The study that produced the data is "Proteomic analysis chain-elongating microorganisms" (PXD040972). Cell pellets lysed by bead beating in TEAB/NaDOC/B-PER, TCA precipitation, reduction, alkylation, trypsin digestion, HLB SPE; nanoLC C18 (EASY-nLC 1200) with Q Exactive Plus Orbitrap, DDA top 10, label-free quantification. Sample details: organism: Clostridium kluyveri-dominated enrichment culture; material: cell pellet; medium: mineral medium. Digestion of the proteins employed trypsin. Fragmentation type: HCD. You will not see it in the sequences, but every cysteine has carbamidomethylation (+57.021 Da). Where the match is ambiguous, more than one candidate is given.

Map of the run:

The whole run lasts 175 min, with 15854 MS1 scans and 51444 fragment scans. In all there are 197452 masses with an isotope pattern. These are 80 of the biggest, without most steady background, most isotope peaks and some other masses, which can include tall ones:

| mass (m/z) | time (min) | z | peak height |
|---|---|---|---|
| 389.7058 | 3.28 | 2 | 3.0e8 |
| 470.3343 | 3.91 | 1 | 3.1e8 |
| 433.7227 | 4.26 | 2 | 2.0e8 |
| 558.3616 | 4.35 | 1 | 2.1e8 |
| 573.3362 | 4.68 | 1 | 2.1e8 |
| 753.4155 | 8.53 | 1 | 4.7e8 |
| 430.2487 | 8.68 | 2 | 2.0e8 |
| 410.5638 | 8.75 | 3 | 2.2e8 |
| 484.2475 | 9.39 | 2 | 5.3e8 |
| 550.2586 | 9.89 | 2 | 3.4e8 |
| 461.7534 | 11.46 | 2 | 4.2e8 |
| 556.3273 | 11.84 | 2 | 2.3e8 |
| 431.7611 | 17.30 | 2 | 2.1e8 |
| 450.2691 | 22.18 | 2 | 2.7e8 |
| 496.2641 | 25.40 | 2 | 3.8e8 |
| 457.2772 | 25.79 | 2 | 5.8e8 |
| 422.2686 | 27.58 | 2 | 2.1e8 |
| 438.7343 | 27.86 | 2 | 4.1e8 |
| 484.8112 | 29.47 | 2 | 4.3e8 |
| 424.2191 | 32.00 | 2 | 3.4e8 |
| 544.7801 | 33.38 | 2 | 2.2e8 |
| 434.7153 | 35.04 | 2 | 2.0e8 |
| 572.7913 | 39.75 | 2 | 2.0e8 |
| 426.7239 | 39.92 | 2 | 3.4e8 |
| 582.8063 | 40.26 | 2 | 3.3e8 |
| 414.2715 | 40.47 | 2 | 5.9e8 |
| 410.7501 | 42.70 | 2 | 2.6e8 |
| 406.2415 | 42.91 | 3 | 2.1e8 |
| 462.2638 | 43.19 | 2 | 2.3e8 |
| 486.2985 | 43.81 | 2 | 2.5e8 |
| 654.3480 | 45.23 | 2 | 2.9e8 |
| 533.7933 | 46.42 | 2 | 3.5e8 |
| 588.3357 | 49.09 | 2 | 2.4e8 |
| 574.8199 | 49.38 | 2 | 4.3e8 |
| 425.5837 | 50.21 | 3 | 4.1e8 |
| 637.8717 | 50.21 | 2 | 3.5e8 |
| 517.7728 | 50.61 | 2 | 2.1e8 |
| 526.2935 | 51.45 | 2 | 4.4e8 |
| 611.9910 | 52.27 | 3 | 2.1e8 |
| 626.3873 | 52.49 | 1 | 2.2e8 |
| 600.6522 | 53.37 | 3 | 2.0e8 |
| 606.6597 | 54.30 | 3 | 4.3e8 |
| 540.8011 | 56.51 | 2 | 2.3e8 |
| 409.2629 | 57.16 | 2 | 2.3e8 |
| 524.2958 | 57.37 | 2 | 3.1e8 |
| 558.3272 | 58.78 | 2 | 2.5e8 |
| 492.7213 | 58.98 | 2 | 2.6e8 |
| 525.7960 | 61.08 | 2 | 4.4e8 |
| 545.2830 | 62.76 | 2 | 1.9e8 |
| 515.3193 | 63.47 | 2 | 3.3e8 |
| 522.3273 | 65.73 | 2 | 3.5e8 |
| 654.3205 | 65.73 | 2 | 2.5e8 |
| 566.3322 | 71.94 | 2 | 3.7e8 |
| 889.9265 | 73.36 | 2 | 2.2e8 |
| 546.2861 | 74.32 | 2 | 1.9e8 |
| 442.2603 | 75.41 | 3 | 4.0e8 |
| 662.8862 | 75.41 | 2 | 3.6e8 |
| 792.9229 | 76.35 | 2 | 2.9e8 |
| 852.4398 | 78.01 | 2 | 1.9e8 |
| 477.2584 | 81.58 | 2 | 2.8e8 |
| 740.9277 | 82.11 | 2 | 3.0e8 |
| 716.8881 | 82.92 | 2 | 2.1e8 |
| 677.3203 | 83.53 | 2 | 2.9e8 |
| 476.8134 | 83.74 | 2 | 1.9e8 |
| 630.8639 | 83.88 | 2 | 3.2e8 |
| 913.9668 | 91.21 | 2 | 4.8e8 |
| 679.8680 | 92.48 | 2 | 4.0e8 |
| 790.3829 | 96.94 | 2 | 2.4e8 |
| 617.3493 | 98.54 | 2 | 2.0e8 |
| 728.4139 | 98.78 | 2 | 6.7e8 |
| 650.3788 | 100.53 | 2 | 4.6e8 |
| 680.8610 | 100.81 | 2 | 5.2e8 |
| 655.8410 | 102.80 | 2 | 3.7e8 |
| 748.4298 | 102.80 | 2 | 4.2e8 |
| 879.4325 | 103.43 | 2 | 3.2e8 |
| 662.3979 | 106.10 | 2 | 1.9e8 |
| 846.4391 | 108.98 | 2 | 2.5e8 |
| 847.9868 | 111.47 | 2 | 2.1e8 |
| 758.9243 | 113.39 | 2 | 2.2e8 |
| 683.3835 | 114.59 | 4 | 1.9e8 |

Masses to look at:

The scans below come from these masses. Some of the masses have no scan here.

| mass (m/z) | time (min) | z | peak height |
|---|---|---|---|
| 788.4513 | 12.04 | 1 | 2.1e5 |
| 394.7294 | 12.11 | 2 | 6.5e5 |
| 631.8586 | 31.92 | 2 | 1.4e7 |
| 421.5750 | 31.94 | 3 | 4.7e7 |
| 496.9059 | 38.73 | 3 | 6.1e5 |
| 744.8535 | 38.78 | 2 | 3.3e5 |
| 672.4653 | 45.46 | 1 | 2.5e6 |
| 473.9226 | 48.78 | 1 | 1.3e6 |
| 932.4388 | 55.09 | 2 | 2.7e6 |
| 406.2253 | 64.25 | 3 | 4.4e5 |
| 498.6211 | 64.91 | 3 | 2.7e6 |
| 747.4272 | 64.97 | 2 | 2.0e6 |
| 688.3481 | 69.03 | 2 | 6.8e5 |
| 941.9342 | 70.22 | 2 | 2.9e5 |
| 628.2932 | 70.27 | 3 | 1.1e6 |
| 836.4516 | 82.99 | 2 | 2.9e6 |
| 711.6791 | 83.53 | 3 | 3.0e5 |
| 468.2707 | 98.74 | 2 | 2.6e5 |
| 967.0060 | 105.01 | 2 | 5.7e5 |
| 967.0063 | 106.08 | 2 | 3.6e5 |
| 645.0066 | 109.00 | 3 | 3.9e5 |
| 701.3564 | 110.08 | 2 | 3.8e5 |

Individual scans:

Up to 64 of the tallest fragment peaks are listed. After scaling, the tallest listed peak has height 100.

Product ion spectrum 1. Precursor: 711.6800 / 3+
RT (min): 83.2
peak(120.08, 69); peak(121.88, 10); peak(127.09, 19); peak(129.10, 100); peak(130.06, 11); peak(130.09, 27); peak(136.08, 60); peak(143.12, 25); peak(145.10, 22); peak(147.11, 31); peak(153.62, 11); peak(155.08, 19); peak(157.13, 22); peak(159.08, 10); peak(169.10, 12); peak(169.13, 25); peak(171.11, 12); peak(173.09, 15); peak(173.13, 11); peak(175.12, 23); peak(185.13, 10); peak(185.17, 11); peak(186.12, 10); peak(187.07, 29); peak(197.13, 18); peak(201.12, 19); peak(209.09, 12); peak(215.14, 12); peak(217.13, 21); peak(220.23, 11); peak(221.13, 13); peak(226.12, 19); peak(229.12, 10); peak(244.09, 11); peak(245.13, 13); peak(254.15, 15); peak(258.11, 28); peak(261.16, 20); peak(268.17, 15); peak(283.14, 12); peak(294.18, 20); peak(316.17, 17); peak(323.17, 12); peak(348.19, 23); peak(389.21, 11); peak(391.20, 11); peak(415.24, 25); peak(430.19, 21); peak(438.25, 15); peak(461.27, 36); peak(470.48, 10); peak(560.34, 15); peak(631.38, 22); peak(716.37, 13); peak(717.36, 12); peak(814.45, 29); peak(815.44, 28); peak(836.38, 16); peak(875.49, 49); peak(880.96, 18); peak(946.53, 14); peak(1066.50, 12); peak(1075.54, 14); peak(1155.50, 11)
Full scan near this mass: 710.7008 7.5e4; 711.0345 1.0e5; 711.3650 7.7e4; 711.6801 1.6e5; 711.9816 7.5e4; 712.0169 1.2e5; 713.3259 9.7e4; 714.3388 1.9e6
Peptide call: DGKEPVGSMGNDAPFAVLSNK (confidence 90%)
Annotated peaks: 129.10 is y1-H2O, 120.08 is imm F, 875.49 is y8, 461.27 is y4, 147.11 is y1, 130.09 is y1-NH3, 415.24 is internal PFAV, 348.19 is y3, 631.38 is y6, 430.19 is b4, 261.16 is y2, 316.17 is internal APF, 438.25 is y8(2+), 254.15 is internal PVG, 560.34 is y5, 946.53 is y9, 283.14 is b3-H2O

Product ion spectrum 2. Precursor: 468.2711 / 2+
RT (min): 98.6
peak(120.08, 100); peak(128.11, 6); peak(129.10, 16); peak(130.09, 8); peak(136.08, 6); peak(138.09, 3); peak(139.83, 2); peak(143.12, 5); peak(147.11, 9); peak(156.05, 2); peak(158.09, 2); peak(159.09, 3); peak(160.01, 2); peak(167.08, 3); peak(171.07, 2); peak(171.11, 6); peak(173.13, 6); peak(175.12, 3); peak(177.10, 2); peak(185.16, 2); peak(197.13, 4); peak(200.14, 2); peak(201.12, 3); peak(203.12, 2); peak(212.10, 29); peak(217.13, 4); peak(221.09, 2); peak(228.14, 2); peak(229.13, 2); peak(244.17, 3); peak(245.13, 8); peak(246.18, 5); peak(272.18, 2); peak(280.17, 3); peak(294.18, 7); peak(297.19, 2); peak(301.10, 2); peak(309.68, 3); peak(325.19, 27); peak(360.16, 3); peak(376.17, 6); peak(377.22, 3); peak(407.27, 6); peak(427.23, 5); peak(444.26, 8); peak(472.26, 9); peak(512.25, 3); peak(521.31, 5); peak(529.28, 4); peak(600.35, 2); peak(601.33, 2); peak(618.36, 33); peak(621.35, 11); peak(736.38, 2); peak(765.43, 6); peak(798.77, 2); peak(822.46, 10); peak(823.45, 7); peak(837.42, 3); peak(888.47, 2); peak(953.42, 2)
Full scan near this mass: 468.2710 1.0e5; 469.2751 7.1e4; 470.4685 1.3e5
Peptide call: not identified

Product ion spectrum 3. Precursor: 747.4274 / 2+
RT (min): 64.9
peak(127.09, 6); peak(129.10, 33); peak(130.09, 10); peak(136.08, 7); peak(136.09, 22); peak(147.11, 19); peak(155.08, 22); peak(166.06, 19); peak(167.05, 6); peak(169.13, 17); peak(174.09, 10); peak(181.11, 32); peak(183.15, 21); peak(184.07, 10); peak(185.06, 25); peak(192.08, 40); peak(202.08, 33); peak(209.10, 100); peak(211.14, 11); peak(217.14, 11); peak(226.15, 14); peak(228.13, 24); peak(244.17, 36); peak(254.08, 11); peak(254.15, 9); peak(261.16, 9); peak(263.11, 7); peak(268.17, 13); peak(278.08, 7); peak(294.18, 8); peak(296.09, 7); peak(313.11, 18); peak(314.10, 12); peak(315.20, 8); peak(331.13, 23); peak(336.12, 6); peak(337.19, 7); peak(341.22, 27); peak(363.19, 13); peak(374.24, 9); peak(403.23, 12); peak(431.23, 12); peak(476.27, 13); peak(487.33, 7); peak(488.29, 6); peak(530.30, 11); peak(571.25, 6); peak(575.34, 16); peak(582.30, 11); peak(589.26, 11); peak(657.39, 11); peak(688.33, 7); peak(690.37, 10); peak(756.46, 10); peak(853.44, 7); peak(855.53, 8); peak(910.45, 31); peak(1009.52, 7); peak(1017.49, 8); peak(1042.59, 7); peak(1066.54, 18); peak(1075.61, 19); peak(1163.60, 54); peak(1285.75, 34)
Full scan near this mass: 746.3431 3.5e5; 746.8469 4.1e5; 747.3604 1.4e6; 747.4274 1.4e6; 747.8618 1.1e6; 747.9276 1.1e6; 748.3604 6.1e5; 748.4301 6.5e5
Peptide call: AHPLGYVVGTALAPK (confidence 99%)
Annotated peaks: 209.10 is b2, 244.17 is y2, 1285.75 is y13, 129.10 is y1-H2O, 181.11 is a2, 147.11 is y1, 1075.61 is y11, 226.15 is y2-H2O, 268.17 is internal PLG, 431.23 is internal PLGY, 530.30 is internal PLGYV, 657.39 is y7, 756.46 is y8, 130.09 is y1-NH3, 315.20 is y3, 855.53 is y9, 136.08 is imm Y
Probable co-eluting peptide: NSEPGVGYDVLTDK, 2+, precursor 747.36. Ions: 202.08 is b2, 331.13 is b3, 363.19 is y3, 476.27 is y4, 575.34 is y5, 690.37 is y6, 853.44 is y7, 910.45 is y8, 1009.52 is y9, 1066.54 is y10, 1163.60 is y11

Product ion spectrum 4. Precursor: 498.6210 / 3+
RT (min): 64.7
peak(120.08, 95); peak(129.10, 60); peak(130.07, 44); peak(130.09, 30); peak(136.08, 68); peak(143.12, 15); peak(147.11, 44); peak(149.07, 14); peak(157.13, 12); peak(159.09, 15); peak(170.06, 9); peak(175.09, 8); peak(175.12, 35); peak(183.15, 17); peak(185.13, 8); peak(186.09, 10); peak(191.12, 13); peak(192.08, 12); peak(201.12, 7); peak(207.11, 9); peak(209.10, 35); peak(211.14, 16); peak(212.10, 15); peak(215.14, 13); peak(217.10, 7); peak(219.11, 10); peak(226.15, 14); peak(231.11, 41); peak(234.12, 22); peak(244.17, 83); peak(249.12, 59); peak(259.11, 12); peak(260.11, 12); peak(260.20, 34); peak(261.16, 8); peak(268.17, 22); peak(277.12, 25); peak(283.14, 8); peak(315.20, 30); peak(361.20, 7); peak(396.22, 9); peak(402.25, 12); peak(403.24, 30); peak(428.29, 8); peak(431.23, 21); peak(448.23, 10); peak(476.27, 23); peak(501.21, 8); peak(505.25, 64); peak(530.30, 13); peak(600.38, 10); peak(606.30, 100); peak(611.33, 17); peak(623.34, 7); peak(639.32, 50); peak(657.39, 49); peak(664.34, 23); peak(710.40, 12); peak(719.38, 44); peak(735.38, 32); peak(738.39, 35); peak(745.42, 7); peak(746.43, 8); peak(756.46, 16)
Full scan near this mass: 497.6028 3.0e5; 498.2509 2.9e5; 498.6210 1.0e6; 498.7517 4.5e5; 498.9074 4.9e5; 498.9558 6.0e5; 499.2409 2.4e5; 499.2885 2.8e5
Same neutral mass as scan 3, in a different charge state and at about the same time. Recurring here: that scan's b2, y1, y2, y3, y7 and y8.
Peptide call: AHPLGYVVGTALAPK (confidence 99%)
Annotated peaks: 244.17 is y2, 136.08 is imm Y, 129.10 is y1-H2O, 657.39 is y7, 147.11 is y1, 209.10 is b2, 738.39 is b7, 130.09 is y1-NH3, 315.20 is y3, 476.27 is b5, 268.17 is internal PLG, 431.23 is internal PLGY, 756.46 is y8, 226.15 is y2-H2O, 530.30 is internal PLGYV, 710.40 is a7, 600.38 is y6, 428.29 is y4

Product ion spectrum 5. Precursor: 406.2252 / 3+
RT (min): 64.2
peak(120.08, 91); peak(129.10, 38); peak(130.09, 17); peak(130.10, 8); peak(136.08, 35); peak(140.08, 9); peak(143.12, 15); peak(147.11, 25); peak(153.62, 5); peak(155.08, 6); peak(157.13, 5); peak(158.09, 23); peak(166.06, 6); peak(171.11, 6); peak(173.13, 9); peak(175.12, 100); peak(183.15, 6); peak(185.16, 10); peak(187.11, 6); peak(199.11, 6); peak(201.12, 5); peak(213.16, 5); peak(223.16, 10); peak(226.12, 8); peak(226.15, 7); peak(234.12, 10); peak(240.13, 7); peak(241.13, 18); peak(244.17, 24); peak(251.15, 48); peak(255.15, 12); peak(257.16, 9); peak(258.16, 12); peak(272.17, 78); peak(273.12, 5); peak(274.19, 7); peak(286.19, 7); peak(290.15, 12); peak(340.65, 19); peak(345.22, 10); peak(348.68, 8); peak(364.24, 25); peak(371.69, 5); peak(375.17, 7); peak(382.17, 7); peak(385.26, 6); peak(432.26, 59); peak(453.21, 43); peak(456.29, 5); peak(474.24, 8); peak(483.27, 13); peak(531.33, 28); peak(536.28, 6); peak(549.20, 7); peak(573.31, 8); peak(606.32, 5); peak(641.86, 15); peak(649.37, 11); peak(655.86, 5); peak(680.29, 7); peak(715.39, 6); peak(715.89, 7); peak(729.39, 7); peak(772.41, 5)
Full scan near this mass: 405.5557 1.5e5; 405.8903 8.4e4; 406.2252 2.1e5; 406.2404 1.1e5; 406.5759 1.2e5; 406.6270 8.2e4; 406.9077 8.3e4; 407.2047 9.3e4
Peptide call: LHIIGDIYDR as its M+2 isotope (confidence 99%)
Annotated peaks: 175.12 is y1, 251.15 is b2, 453.21 is y3, 136.08 is imm Y, 364.24 is b3, 158.09 is y1-NH3, 290.15 is y2, 649.37 is b6, 223.16 is a2, 273.12 is y2-NH3

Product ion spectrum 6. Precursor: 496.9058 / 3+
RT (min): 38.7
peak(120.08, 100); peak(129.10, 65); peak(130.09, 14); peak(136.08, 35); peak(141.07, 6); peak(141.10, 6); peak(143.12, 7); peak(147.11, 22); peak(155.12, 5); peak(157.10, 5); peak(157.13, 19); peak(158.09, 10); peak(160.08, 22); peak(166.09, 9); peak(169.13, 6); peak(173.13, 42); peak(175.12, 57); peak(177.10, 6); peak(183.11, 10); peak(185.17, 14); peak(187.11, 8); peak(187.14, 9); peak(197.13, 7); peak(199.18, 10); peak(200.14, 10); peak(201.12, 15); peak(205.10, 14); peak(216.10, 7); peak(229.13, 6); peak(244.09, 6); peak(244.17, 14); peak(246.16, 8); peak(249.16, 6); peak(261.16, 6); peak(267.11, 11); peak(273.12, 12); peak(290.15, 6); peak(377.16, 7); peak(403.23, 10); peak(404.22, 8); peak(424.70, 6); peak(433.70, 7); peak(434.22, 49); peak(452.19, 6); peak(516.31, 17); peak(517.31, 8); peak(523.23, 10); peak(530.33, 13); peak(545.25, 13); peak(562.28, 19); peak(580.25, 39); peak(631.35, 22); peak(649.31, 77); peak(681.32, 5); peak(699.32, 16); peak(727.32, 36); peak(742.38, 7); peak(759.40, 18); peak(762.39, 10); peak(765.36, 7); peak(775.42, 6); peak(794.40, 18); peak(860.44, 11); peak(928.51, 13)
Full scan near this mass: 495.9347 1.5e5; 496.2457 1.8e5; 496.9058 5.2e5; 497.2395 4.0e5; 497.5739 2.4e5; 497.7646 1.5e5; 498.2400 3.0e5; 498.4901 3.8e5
Peptide call: HEQGAGFIAQGM(+15.99)AR (confidence 99%)
Annotated peaks: 120.08 is imm F, 649.31 is y6, 175.12 is y1, 580.25 is b6, 727.32 is b7, 699.32 is a7, 267.11 is b2, 158.09 is y1-NH3, 762.39 is y7, 523.23 is b5, 246.16 is y2, 377.16 is b3-H2O, 229.13 is y2-NH3, 452.19 is b4

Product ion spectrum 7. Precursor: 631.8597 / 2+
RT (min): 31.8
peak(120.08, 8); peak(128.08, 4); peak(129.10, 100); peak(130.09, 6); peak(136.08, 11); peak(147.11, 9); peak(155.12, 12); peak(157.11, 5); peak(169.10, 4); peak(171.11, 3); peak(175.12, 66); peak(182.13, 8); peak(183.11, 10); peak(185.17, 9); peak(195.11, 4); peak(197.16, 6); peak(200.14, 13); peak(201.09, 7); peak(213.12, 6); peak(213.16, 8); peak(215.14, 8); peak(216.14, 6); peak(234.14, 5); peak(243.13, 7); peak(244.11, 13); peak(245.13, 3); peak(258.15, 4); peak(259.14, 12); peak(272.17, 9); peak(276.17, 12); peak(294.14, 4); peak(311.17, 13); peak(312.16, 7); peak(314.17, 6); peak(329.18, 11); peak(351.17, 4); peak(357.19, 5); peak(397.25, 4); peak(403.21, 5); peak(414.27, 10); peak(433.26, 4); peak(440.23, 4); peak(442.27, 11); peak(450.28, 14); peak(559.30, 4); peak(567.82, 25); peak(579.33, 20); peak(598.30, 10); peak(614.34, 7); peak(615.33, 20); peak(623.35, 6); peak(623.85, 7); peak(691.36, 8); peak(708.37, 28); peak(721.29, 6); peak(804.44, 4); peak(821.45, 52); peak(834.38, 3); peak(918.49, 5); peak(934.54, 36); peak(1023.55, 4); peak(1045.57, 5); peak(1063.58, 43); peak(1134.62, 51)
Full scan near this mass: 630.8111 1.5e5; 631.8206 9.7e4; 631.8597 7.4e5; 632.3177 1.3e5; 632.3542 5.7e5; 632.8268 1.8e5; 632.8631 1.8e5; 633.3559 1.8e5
Peptide call: KAEIIEEFKR (confidence 99%)
Annotated peaks: 175.12 is y1, 821.45 is y6, 1134.62 is y9, 1063.58 is y8, 934.54 is y7, 708.37 is y5, 567.82 is y9(2+), 579.33 is y4, 450.28 is y3, 200.14 is b2, 311.17 is b3-H2O, 276.17 is internal FK, 329.18 is b3, 442.27 is b4, 183.11 is b2-NH3, 414.27 is a4, 215.14 is internal EI-CO, 120.08 is imm F, 182.13 is b2-H2O, 243.13 is internal EI, 312.16 is b3-NH3, 201.09 is internal AE, 623.85 is parent-NH3(2+) iso1, 623.35 is parent-NH3(2+), 314.17 is internal AEI, 1045.57 is y8-H2O, 157.11 is y1-H2O, 559.30 is y9-NH3(2+), 433.26 is y3-NH3

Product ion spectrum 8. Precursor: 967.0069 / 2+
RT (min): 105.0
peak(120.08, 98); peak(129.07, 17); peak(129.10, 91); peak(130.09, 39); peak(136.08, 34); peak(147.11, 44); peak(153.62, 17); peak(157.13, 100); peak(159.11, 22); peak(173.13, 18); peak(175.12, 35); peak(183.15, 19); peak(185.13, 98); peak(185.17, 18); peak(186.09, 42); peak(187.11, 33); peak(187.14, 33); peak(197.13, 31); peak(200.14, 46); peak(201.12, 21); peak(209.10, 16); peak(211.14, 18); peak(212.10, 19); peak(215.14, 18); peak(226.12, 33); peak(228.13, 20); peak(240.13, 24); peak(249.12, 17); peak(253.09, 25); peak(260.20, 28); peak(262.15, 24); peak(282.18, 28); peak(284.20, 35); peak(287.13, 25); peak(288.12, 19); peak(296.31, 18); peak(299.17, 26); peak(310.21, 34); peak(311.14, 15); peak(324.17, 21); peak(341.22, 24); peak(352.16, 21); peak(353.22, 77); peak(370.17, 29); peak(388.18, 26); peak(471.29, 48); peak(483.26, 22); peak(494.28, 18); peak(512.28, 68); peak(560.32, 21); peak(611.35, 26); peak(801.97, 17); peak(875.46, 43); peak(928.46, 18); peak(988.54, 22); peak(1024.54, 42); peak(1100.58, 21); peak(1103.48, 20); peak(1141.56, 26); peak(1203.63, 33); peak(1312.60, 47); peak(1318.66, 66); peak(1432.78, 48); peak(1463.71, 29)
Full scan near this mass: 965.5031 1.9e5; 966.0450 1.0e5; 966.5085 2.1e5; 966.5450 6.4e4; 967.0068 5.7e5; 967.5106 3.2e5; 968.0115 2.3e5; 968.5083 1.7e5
Peptide call: AIVSVTFDNEFVVHDIK (confidence 99%)
Annotated peaks: 157.13 is a2, 185.13 is b2, 120.08 is imm F, 129.10 is y1-H2O, 353.22 is b4-H2O, 512.28 is y4, 147.11 is y1, 130.09 is y1-NH3, 284.20 is b3, 1463.71 is y12, 260.20 is y2, 611.35 is y5, 1100.58 is y9, 352.16 is internal VHD, 494.28 is y4-H2O

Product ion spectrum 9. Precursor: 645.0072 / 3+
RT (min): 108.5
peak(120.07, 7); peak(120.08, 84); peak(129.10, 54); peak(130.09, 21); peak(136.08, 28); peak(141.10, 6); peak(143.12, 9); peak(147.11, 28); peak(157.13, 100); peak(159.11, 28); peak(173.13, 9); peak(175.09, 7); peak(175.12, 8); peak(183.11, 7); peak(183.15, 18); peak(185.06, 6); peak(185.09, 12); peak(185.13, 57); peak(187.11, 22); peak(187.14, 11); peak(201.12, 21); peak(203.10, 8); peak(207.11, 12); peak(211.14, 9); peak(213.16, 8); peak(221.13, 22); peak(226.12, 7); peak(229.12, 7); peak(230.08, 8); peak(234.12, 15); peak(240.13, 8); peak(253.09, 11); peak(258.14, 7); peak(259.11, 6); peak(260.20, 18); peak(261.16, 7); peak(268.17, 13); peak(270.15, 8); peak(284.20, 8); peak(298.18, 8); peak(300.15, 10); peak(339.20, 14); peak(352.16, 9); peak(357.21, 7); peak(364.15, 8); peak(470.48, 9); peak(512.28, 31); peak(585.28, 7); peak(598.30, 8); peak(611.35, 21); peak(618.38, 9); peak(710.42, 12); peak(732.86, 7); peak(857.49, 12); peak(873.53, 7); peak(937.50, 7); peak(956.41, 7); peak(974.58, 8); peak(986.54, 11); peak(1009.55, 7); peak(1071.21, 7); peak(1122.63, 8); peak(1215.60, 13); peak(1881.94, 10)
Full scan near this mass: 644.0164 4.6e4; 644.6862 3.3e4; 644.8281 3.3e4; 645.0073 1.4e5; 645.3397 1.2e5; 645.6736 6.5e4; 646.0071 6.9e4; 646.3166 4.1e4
Same neutral mass as scan 8, at another charge, but 3 min later. Recurring here: scan 8's b2, b3, y1, y2, y4 and y5.
Peptide call: AIVSVTFDNEFVVHDIK (confidence 99%)
Annotated peaks: 157.13 is a2, 120.08 is imm F, 185.13 is b2, 129.10 is y1-H2O, 512.28 is y4, 147.11 is y1, 159.11 is internal VS-CO, 187.11 is internal VS, 611.35 is y5, 201.12 is internal VT, 130.09 is y1-NH3, 260.20 is y2, 1215.60 is y10, 710.42 is y6, 857.49 is y7, 253.09 is internal HD, 986.54 is y8, 352.16 is internal VHD, 173.13 is internal VT-CO, 213.16 is internal IV, 364.15 is internal TFD, 230.08 is internal DN, 284.20 is b3, 229.12 is internal DI, 183.11 is internal VT-H2O, 357.21 is y3-H2O

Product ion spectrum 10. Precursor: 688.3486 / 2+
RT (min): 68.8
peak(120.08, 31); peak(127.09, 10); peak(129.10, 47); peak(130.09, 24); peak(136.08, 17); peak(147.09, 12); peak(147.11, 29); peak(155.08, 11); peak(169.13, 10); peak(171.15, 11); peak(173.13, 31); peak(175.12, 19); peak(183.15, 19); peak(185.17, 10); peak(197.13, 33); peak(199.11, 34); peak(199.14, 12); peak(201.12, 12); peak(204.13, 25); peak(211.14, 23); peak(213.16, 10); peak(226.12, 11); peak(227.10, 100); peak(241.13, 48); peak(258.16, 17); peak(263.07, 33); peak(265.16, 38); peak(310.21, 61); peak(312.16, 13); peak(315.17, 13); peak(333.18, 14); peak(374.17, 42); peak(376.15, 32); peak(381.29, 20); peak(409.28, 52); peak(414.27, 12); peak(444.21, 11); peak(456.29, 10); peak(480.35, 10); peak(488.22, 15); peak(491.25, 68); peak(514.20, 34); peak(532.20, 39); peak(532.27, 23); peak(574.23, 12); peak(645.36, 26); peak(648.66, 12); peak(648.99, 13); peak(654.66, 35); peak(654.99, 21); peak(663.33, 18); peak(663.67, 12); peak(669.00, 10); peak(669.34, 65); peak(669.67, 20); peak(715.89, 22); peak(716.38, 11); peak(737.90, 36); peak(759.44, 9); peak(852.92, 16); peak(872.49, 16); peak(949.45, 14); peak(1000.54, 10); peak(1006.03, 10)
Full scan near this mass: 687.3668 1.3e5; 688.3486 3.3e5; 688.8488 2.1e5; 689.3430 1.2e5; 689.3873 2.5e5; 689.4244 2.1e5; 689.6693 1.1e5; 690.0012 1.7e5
Peptide call: M(+15.99)DLQNILAQEGK (confidence 99%)
Annotated peaks: 129.10 is y1-H2O, 263.07 is b2, 376.15 is b3, 147.11 is y1, 645.36 is y6, 204.13 is y2, 130.09 is y1-NH3, 532.27 is y5, 872.49 is y8, 333.18 is y3, 315.17 is y3-H2O, 312.16 is b3-CH4SO, 444.21 is y4-NH3, 1000.54 is y9

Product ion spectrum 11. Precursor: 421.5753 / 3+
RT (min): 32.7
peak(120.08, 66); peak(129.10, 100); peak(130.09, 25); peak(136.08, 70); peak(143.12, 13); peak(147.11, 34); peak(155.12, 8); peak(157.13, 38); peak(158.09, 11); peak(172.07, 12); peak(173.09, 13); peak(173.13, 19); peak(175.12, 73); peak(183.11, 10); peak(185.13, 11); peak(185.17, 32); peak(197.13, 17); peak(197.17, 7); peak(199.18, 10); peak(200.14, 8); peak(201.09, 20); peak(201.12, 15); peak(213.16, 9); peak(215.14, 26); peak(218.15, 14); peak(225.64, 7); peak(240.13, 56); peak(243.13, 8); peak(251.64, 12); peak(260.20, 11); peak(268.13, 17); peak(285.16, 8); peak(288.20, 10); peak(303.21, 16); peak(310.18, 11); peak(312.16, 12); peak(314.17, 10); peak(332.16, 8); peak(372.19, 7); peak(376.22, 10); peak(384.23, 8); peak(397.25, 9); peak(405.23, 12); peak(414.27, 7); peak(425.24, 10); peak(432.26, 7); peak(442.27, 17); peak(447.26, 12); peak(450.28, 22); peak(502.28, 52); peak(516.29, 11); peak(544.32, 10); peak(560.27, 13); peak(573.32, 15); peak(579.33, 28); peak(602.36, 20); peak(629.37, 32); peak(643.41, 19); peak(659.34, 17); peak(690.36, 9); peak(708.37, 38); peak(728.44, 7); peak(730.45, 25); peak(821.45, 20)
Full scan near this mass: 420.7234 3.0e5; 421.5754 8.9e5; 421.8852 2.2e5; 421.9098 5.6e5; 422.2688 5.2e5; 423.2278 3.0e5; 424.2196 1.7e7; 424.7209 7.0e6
Same neutral mass as scan 7, in a different charge state. Shared peaks include scan 7's b2, b4, y1, y3, y4, y5 and y6.
Peptide call: KAEIIEEFKR (confidence 99%)
Annotated peaks: 175.12 is y1, 120.08 is imm F, 708.37 is y5, 579.33 is y4, 450.28 is y3, 821.45 is y6, 442.27 is b4, 303.21 is y2, 312.16 is b3-NH3, 158.09 is y1-NH3, 314.17 is internal AEI, 425.24 is b4-NH3, 183.11 is b2-NH3, 690.36 is y5-H2O, 200.14 is b2, 414.27 is a4, 225.64 is y3(2+)

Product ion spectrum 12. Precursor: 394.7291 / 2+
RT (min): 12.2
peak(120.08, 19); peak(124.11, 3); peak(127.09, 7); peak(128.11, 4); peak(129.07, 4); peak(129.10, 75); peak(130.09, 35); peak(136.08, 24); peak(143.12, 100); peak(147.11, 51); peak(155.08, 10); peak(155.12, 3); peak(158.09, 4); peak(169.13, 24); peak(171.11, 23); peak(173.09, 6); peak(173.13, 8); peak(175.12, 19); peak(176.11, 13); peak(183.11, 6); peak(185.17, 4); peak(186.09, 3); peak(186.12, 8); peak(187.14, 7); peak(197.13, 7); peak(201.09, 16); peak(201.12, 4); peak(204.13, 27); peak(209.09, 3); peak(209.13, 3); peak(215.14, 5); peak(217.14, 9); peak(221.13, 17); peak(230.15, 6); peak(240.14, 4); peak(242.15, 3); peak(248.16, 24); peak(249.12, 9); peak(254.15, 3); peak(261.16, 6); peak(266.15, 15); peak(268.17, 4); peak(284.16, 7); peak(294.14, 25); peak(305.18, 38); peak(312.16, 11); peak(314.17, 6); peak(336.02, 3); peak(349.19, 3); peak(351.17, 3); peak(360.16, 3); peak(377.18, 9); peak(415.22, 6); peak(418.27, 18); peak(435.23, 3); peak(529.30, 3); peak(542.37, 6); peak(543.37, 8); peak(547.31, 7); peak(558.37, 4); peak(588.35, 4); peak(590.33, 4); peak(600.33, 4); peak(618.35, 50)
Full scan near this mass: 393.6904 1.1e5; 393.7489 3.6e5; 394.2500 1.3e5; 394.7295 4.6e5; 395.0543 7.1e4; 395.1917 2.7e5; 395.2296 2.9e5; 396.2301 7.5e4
Peptide call: AVAELTGK (confidence 95%)
Annotated peaks: 143.12 is a2, 129.10 is y1-H2O, 147.11 is y1, 618.35 is y6, 305.18 is y3, 130.09 is y1-NH3, 204.13 is y2, 171.11 is b2, 418.27 is y4, 201.09 is internal AE, 186.12 is y2-H2O, 197.13 is internal LT-H2O, 187.14 is internal LT-CO, 547.31 is y5, 173.09 is internal AE-CO, 314.17 is internal AEL, 415.22 is internal AELT, 215.14 is internal LT, 600.33 is y6-H2O, 201.12 is y4-NH3(2+), 242.15 is b3, 529.30 is y5-H2O

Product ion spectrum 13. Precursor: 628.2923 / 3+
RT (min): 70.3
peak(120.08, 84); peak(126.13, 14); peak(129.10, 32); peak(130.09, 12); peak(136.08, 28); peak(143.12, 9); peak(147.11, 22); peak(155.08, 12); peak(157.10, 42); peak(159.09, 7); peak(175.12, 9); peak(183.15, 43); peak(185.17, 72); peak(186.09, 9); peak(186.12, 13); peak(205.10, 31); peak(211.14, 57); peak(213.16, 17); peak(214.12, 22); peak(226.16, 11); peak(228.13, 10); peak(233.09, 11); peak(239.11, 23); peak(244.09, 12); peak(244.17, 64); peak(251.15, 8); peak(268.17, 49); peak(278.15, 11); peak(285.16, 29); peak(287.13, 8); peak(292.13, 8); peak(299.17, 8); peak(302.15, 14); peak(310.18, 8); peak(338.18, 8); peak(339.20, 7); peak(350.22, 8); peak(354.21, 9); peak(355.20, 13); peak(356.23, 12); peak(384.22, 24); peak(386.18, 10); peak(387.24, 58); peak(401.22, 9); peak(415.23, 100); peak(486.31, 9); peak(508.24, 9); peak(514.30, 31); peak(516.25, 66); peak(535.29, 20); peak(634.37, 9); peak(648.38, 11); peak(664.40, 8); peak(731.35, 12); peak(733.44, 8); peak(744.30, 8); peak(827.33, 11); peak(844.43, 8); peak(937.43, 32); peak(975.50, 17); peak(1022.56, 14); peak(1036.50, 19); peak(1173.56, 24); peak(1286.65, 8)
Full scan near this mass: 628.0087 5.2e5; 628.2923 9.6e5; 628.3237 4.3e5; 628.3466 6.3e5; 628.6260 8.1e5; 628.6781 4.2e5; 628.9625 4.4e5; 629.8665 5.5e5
Peptide call: THFEDGGTFDQIYQPK (confidence 90%)
Annotated peaks: 120.08 is imm F, 244.17 is y2, 129.10 is y1-H2O, 136.08 is imm Y, 239.11 is b2, 147.11 is y1, 535.29 is y4, 355.20 is y3-NH3, 130.09 is y1-NH3, 648.38 is y5, 226.16 is y2-H2O, 827.33 is b8-H2O, 386.18 is b3, 354.21 is y3-H2O, 744.30 is b7
Probable co-eluting peptide: LVGGVAVIHVGAATETEMK, 3+, precursor 628.01. Ions: 213.16 is b2, 278.15 is y2, 508.24 is y4, 937.43 is y9, 1036.50 is y10, 1173.56 is y11, 1286.65 is y12

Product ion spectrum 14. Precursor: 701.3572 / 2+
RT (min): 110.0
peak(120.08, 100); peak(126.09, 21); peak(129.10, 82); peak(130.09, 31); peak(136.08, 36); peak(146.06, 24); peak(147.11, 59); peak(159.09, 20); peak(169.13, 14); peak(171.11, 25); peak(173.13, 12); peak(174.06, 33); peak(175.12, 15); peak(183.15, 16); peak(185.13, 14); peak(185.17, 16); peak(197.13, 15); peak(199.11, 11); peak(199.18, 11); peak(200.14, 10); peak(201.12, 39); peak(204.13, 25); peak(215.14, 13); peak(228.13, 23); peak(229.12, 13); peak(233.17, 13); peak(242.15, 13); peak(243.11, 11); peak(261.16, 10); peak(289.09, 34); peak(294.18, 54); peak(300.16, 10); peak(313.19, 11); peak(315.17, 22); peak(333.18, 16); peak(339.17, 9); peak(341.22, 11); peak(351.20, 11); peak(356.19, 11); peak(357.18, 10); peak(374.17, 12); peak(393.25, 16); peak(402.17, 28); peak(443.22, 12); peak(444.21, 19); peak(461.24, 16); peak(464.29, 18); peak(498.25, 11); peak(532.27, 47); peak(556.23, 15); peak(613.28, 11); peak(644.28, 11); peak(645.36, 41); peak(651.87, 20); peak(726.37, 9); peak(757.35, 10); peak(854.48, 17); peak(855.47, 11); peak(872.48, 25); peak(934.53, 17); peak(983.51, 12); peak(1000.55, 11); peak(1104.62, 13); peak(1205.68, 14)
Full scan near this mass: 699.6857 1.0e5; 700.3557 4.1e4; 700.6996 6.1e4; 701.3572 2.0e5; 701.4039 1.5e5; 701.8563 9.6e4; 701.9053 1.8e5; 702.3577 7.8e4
Compared with scan 10, this peptide measures about 26.02 Da heavier. Shared peaks include scan 10's y1, y2, y3, y5, y6, y8 and y9. Shifted by that mass: that scan's b2 to 289.09, b3 to 402.17.
Peptide call: (+42.01)-MDLQNILAQEGK (confidence 99%)
Annotated peaks: 129.10 is y1-H2O, 147.11 is y1, 532.27 is y5, 645.36 is y6, 289.09 is b2, 174.06 is b1, 130.09 is y1-NH3, 402.17 is b3, 872.48 is y8, 204.13 is y2, 146.06 is a1, 315.17 is y3-H2O, 444.21 is y4-NH3, 854.48 is y8-H2O, 333.18 is y3, 461.24 is y4, 374.17 is a3, 983.51 is y9-NH3, 443.22 is y4-H2O, 356.19 is internal LQN, 313.19 is internal LAQ, 1000.55 is y9, 341.22 is internal NIL, 757.35 is b6, 357.18 is internal DLQ

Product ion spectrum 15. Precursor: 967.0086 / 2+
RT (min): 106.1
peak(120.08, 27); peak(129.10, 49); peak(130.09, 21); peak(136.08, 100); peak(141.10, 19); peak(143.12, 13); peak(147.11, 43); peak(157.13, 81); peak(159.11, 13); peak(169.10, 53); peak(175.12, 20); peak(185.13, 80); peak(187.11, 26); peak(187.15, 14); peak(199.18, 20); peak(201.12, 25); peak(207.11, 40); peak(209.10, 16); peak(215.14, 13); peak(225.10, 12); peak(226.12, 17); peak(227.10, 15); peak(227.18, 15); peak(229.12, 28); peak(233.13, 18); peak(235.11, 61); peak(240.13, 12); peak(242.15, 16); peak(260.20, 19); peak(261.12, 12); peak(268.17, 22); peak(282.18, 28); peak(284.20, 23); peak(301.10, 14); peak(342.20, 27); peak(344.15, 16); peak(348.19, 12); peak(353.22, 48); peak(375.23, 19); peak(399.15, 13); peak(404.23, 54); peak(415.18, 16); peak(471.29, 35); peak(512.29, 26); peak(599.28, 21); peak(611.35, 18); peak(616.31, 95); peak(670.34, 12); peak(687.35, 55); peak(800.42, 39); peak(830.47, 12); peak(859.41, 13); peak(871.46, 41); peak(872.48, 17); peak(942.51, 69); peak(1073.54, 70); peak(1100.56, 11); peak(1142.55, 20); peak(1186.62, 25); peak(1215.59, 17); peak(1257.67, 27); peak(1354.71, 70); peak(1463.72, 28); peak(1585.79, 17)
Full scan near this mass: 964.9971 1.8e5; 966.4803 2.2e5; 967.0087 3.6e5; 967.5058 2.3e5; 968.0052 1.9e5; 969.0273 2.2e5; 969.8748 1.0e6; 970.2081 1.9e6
The same neutral mass as scan 9, in a different charge state, but 2 min earlier. The peaks in common include that scan's b2, b3, y1, y2, y4, y5 and y10.
Peptide call: AIVSVTFDNEFVVHDIK (confidence 99%)
Annotated peaks: 157.13 is a2, 185.13 is b2, 129.10 is y1-H2O, 353.22 is b4-H2O, 147.11 is y1, 1463.72 is y12, 120.08 is imm F, 512.29 is y4, 284.20 is b3, 130.09 is y1-NH3, 375.23 is y3, 260.20 is y2, 611.35 is y5, 1215.59 is y10, 348.19 is internal VTF

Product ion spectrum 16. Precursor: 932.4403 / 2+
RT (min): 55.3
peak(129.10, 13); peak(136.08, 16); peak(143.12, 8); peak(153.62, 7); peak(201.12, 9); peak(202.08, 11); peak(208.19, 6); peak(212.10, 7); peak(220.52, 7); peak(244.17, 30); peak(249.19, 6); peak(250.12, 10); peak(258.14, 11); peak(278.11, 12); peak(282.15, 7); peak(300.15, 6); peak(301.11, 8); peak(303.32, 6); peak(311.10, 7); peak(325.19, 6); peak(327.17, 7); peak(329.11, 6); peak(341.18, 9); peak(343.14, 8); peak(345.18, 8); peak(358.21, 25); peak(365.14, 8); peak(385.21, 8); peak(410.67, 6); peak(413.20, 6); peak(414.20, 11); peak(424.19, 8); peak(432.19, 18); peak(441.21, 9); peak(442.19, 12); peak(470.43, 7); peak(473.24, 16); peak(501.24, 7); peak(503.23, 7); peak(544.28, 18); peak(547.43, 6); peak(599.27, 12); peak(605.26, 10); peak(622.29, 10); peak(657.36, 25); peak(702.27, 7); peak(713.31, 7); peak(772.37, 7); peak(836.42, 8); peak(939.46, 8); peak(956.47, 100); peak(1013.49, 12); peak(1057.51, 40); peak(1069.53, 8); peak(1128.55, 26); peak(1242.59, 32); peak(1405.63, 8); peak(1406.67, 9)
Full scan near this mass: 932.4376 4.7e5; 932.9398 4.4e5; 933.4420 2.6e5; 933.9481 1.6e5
Peptide call: SGISNYNATPSDIADNPK (confidence 99%)
Annotated peaks: 956.47 is y9, 1057.51 is y10, 1242.59 is y12, 244.17 is y2, 1128.55 is y11, 657.36 is y6, 358.21 is y3, 544.28 is y5, 136.08 is imm Y, 473.24 is y4, 129.10 is y1-H2O, 599.27 is internal PSDIAD, 442.19 is b5-NH3, 278.11 is internal NY, 414.20 is internal IADN, 202.08 is internal SN, 258.14 is b3, 622.29 is b6, 605.26 is b6-NH3, 250.12 is internal NY-CO, 201.12 is internal IS, 441.21 is b5-H2O, 341.18 is y3-NH3, 365.14 is internal SNY, 345.18 is b4, 1405.63 is y13, 301.11 is internal ADN, 772.37 is y7, 212.10 is internal NP, 327.17 is b4-H2O, 300.15 is internal DIA, 413.20 is internal PSDI

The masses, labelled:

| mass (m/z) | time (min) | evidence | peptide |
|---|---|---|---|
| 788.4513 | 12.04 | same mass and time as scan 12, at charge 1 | AVAELTGK |
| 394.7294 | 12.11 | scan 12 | AVAELTGK |
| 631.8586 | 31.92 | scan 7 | KAEIIEEFKR |
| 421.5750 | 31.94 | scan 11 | KAEIIEEFKR |
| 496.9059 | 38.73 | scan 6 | HEQGAGFIAQGM(+15.99)AR |
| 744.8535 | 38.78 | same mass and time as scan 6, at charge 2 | HEQGAGFIAQGM(+15.99)AR |
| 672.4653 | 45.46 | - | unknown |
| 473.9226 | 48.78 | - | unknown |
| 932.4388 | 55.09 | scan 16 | SGISNYNATPSDIADNPK |
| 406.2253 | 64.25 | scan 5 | LHIIGDIYDR as its M+2 isotope |
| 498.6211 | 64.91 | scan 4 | AHPLGYVVGTALAPK |
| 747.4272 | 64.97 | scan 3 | AHPLGYVVGTALAPK |
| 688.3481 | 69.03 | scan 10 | M(+15.99)DLQNILAQEGK |
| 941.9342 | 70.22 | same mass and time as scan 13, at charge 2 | THFEDGGTFDQIYQPK |
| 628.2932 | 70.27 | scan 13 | THFEDGGTFDQIYQPK |
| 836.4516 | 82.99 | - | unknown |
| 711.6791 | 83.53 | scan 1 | DGKEPVGSMGNDAPFAVLSNK |
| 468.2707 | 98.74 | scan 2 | unknown |
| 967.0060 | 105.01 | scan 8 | AIVSVTFDNEFVVHDIK |
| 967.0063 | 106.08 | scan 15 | AIVSVTFDNEFVVHDIK |
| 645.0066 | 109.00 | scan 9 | AIVSVTFDNEFVVHDIK |
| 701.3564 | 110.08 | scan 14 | (+42.01)-MDLQNILAQEGK |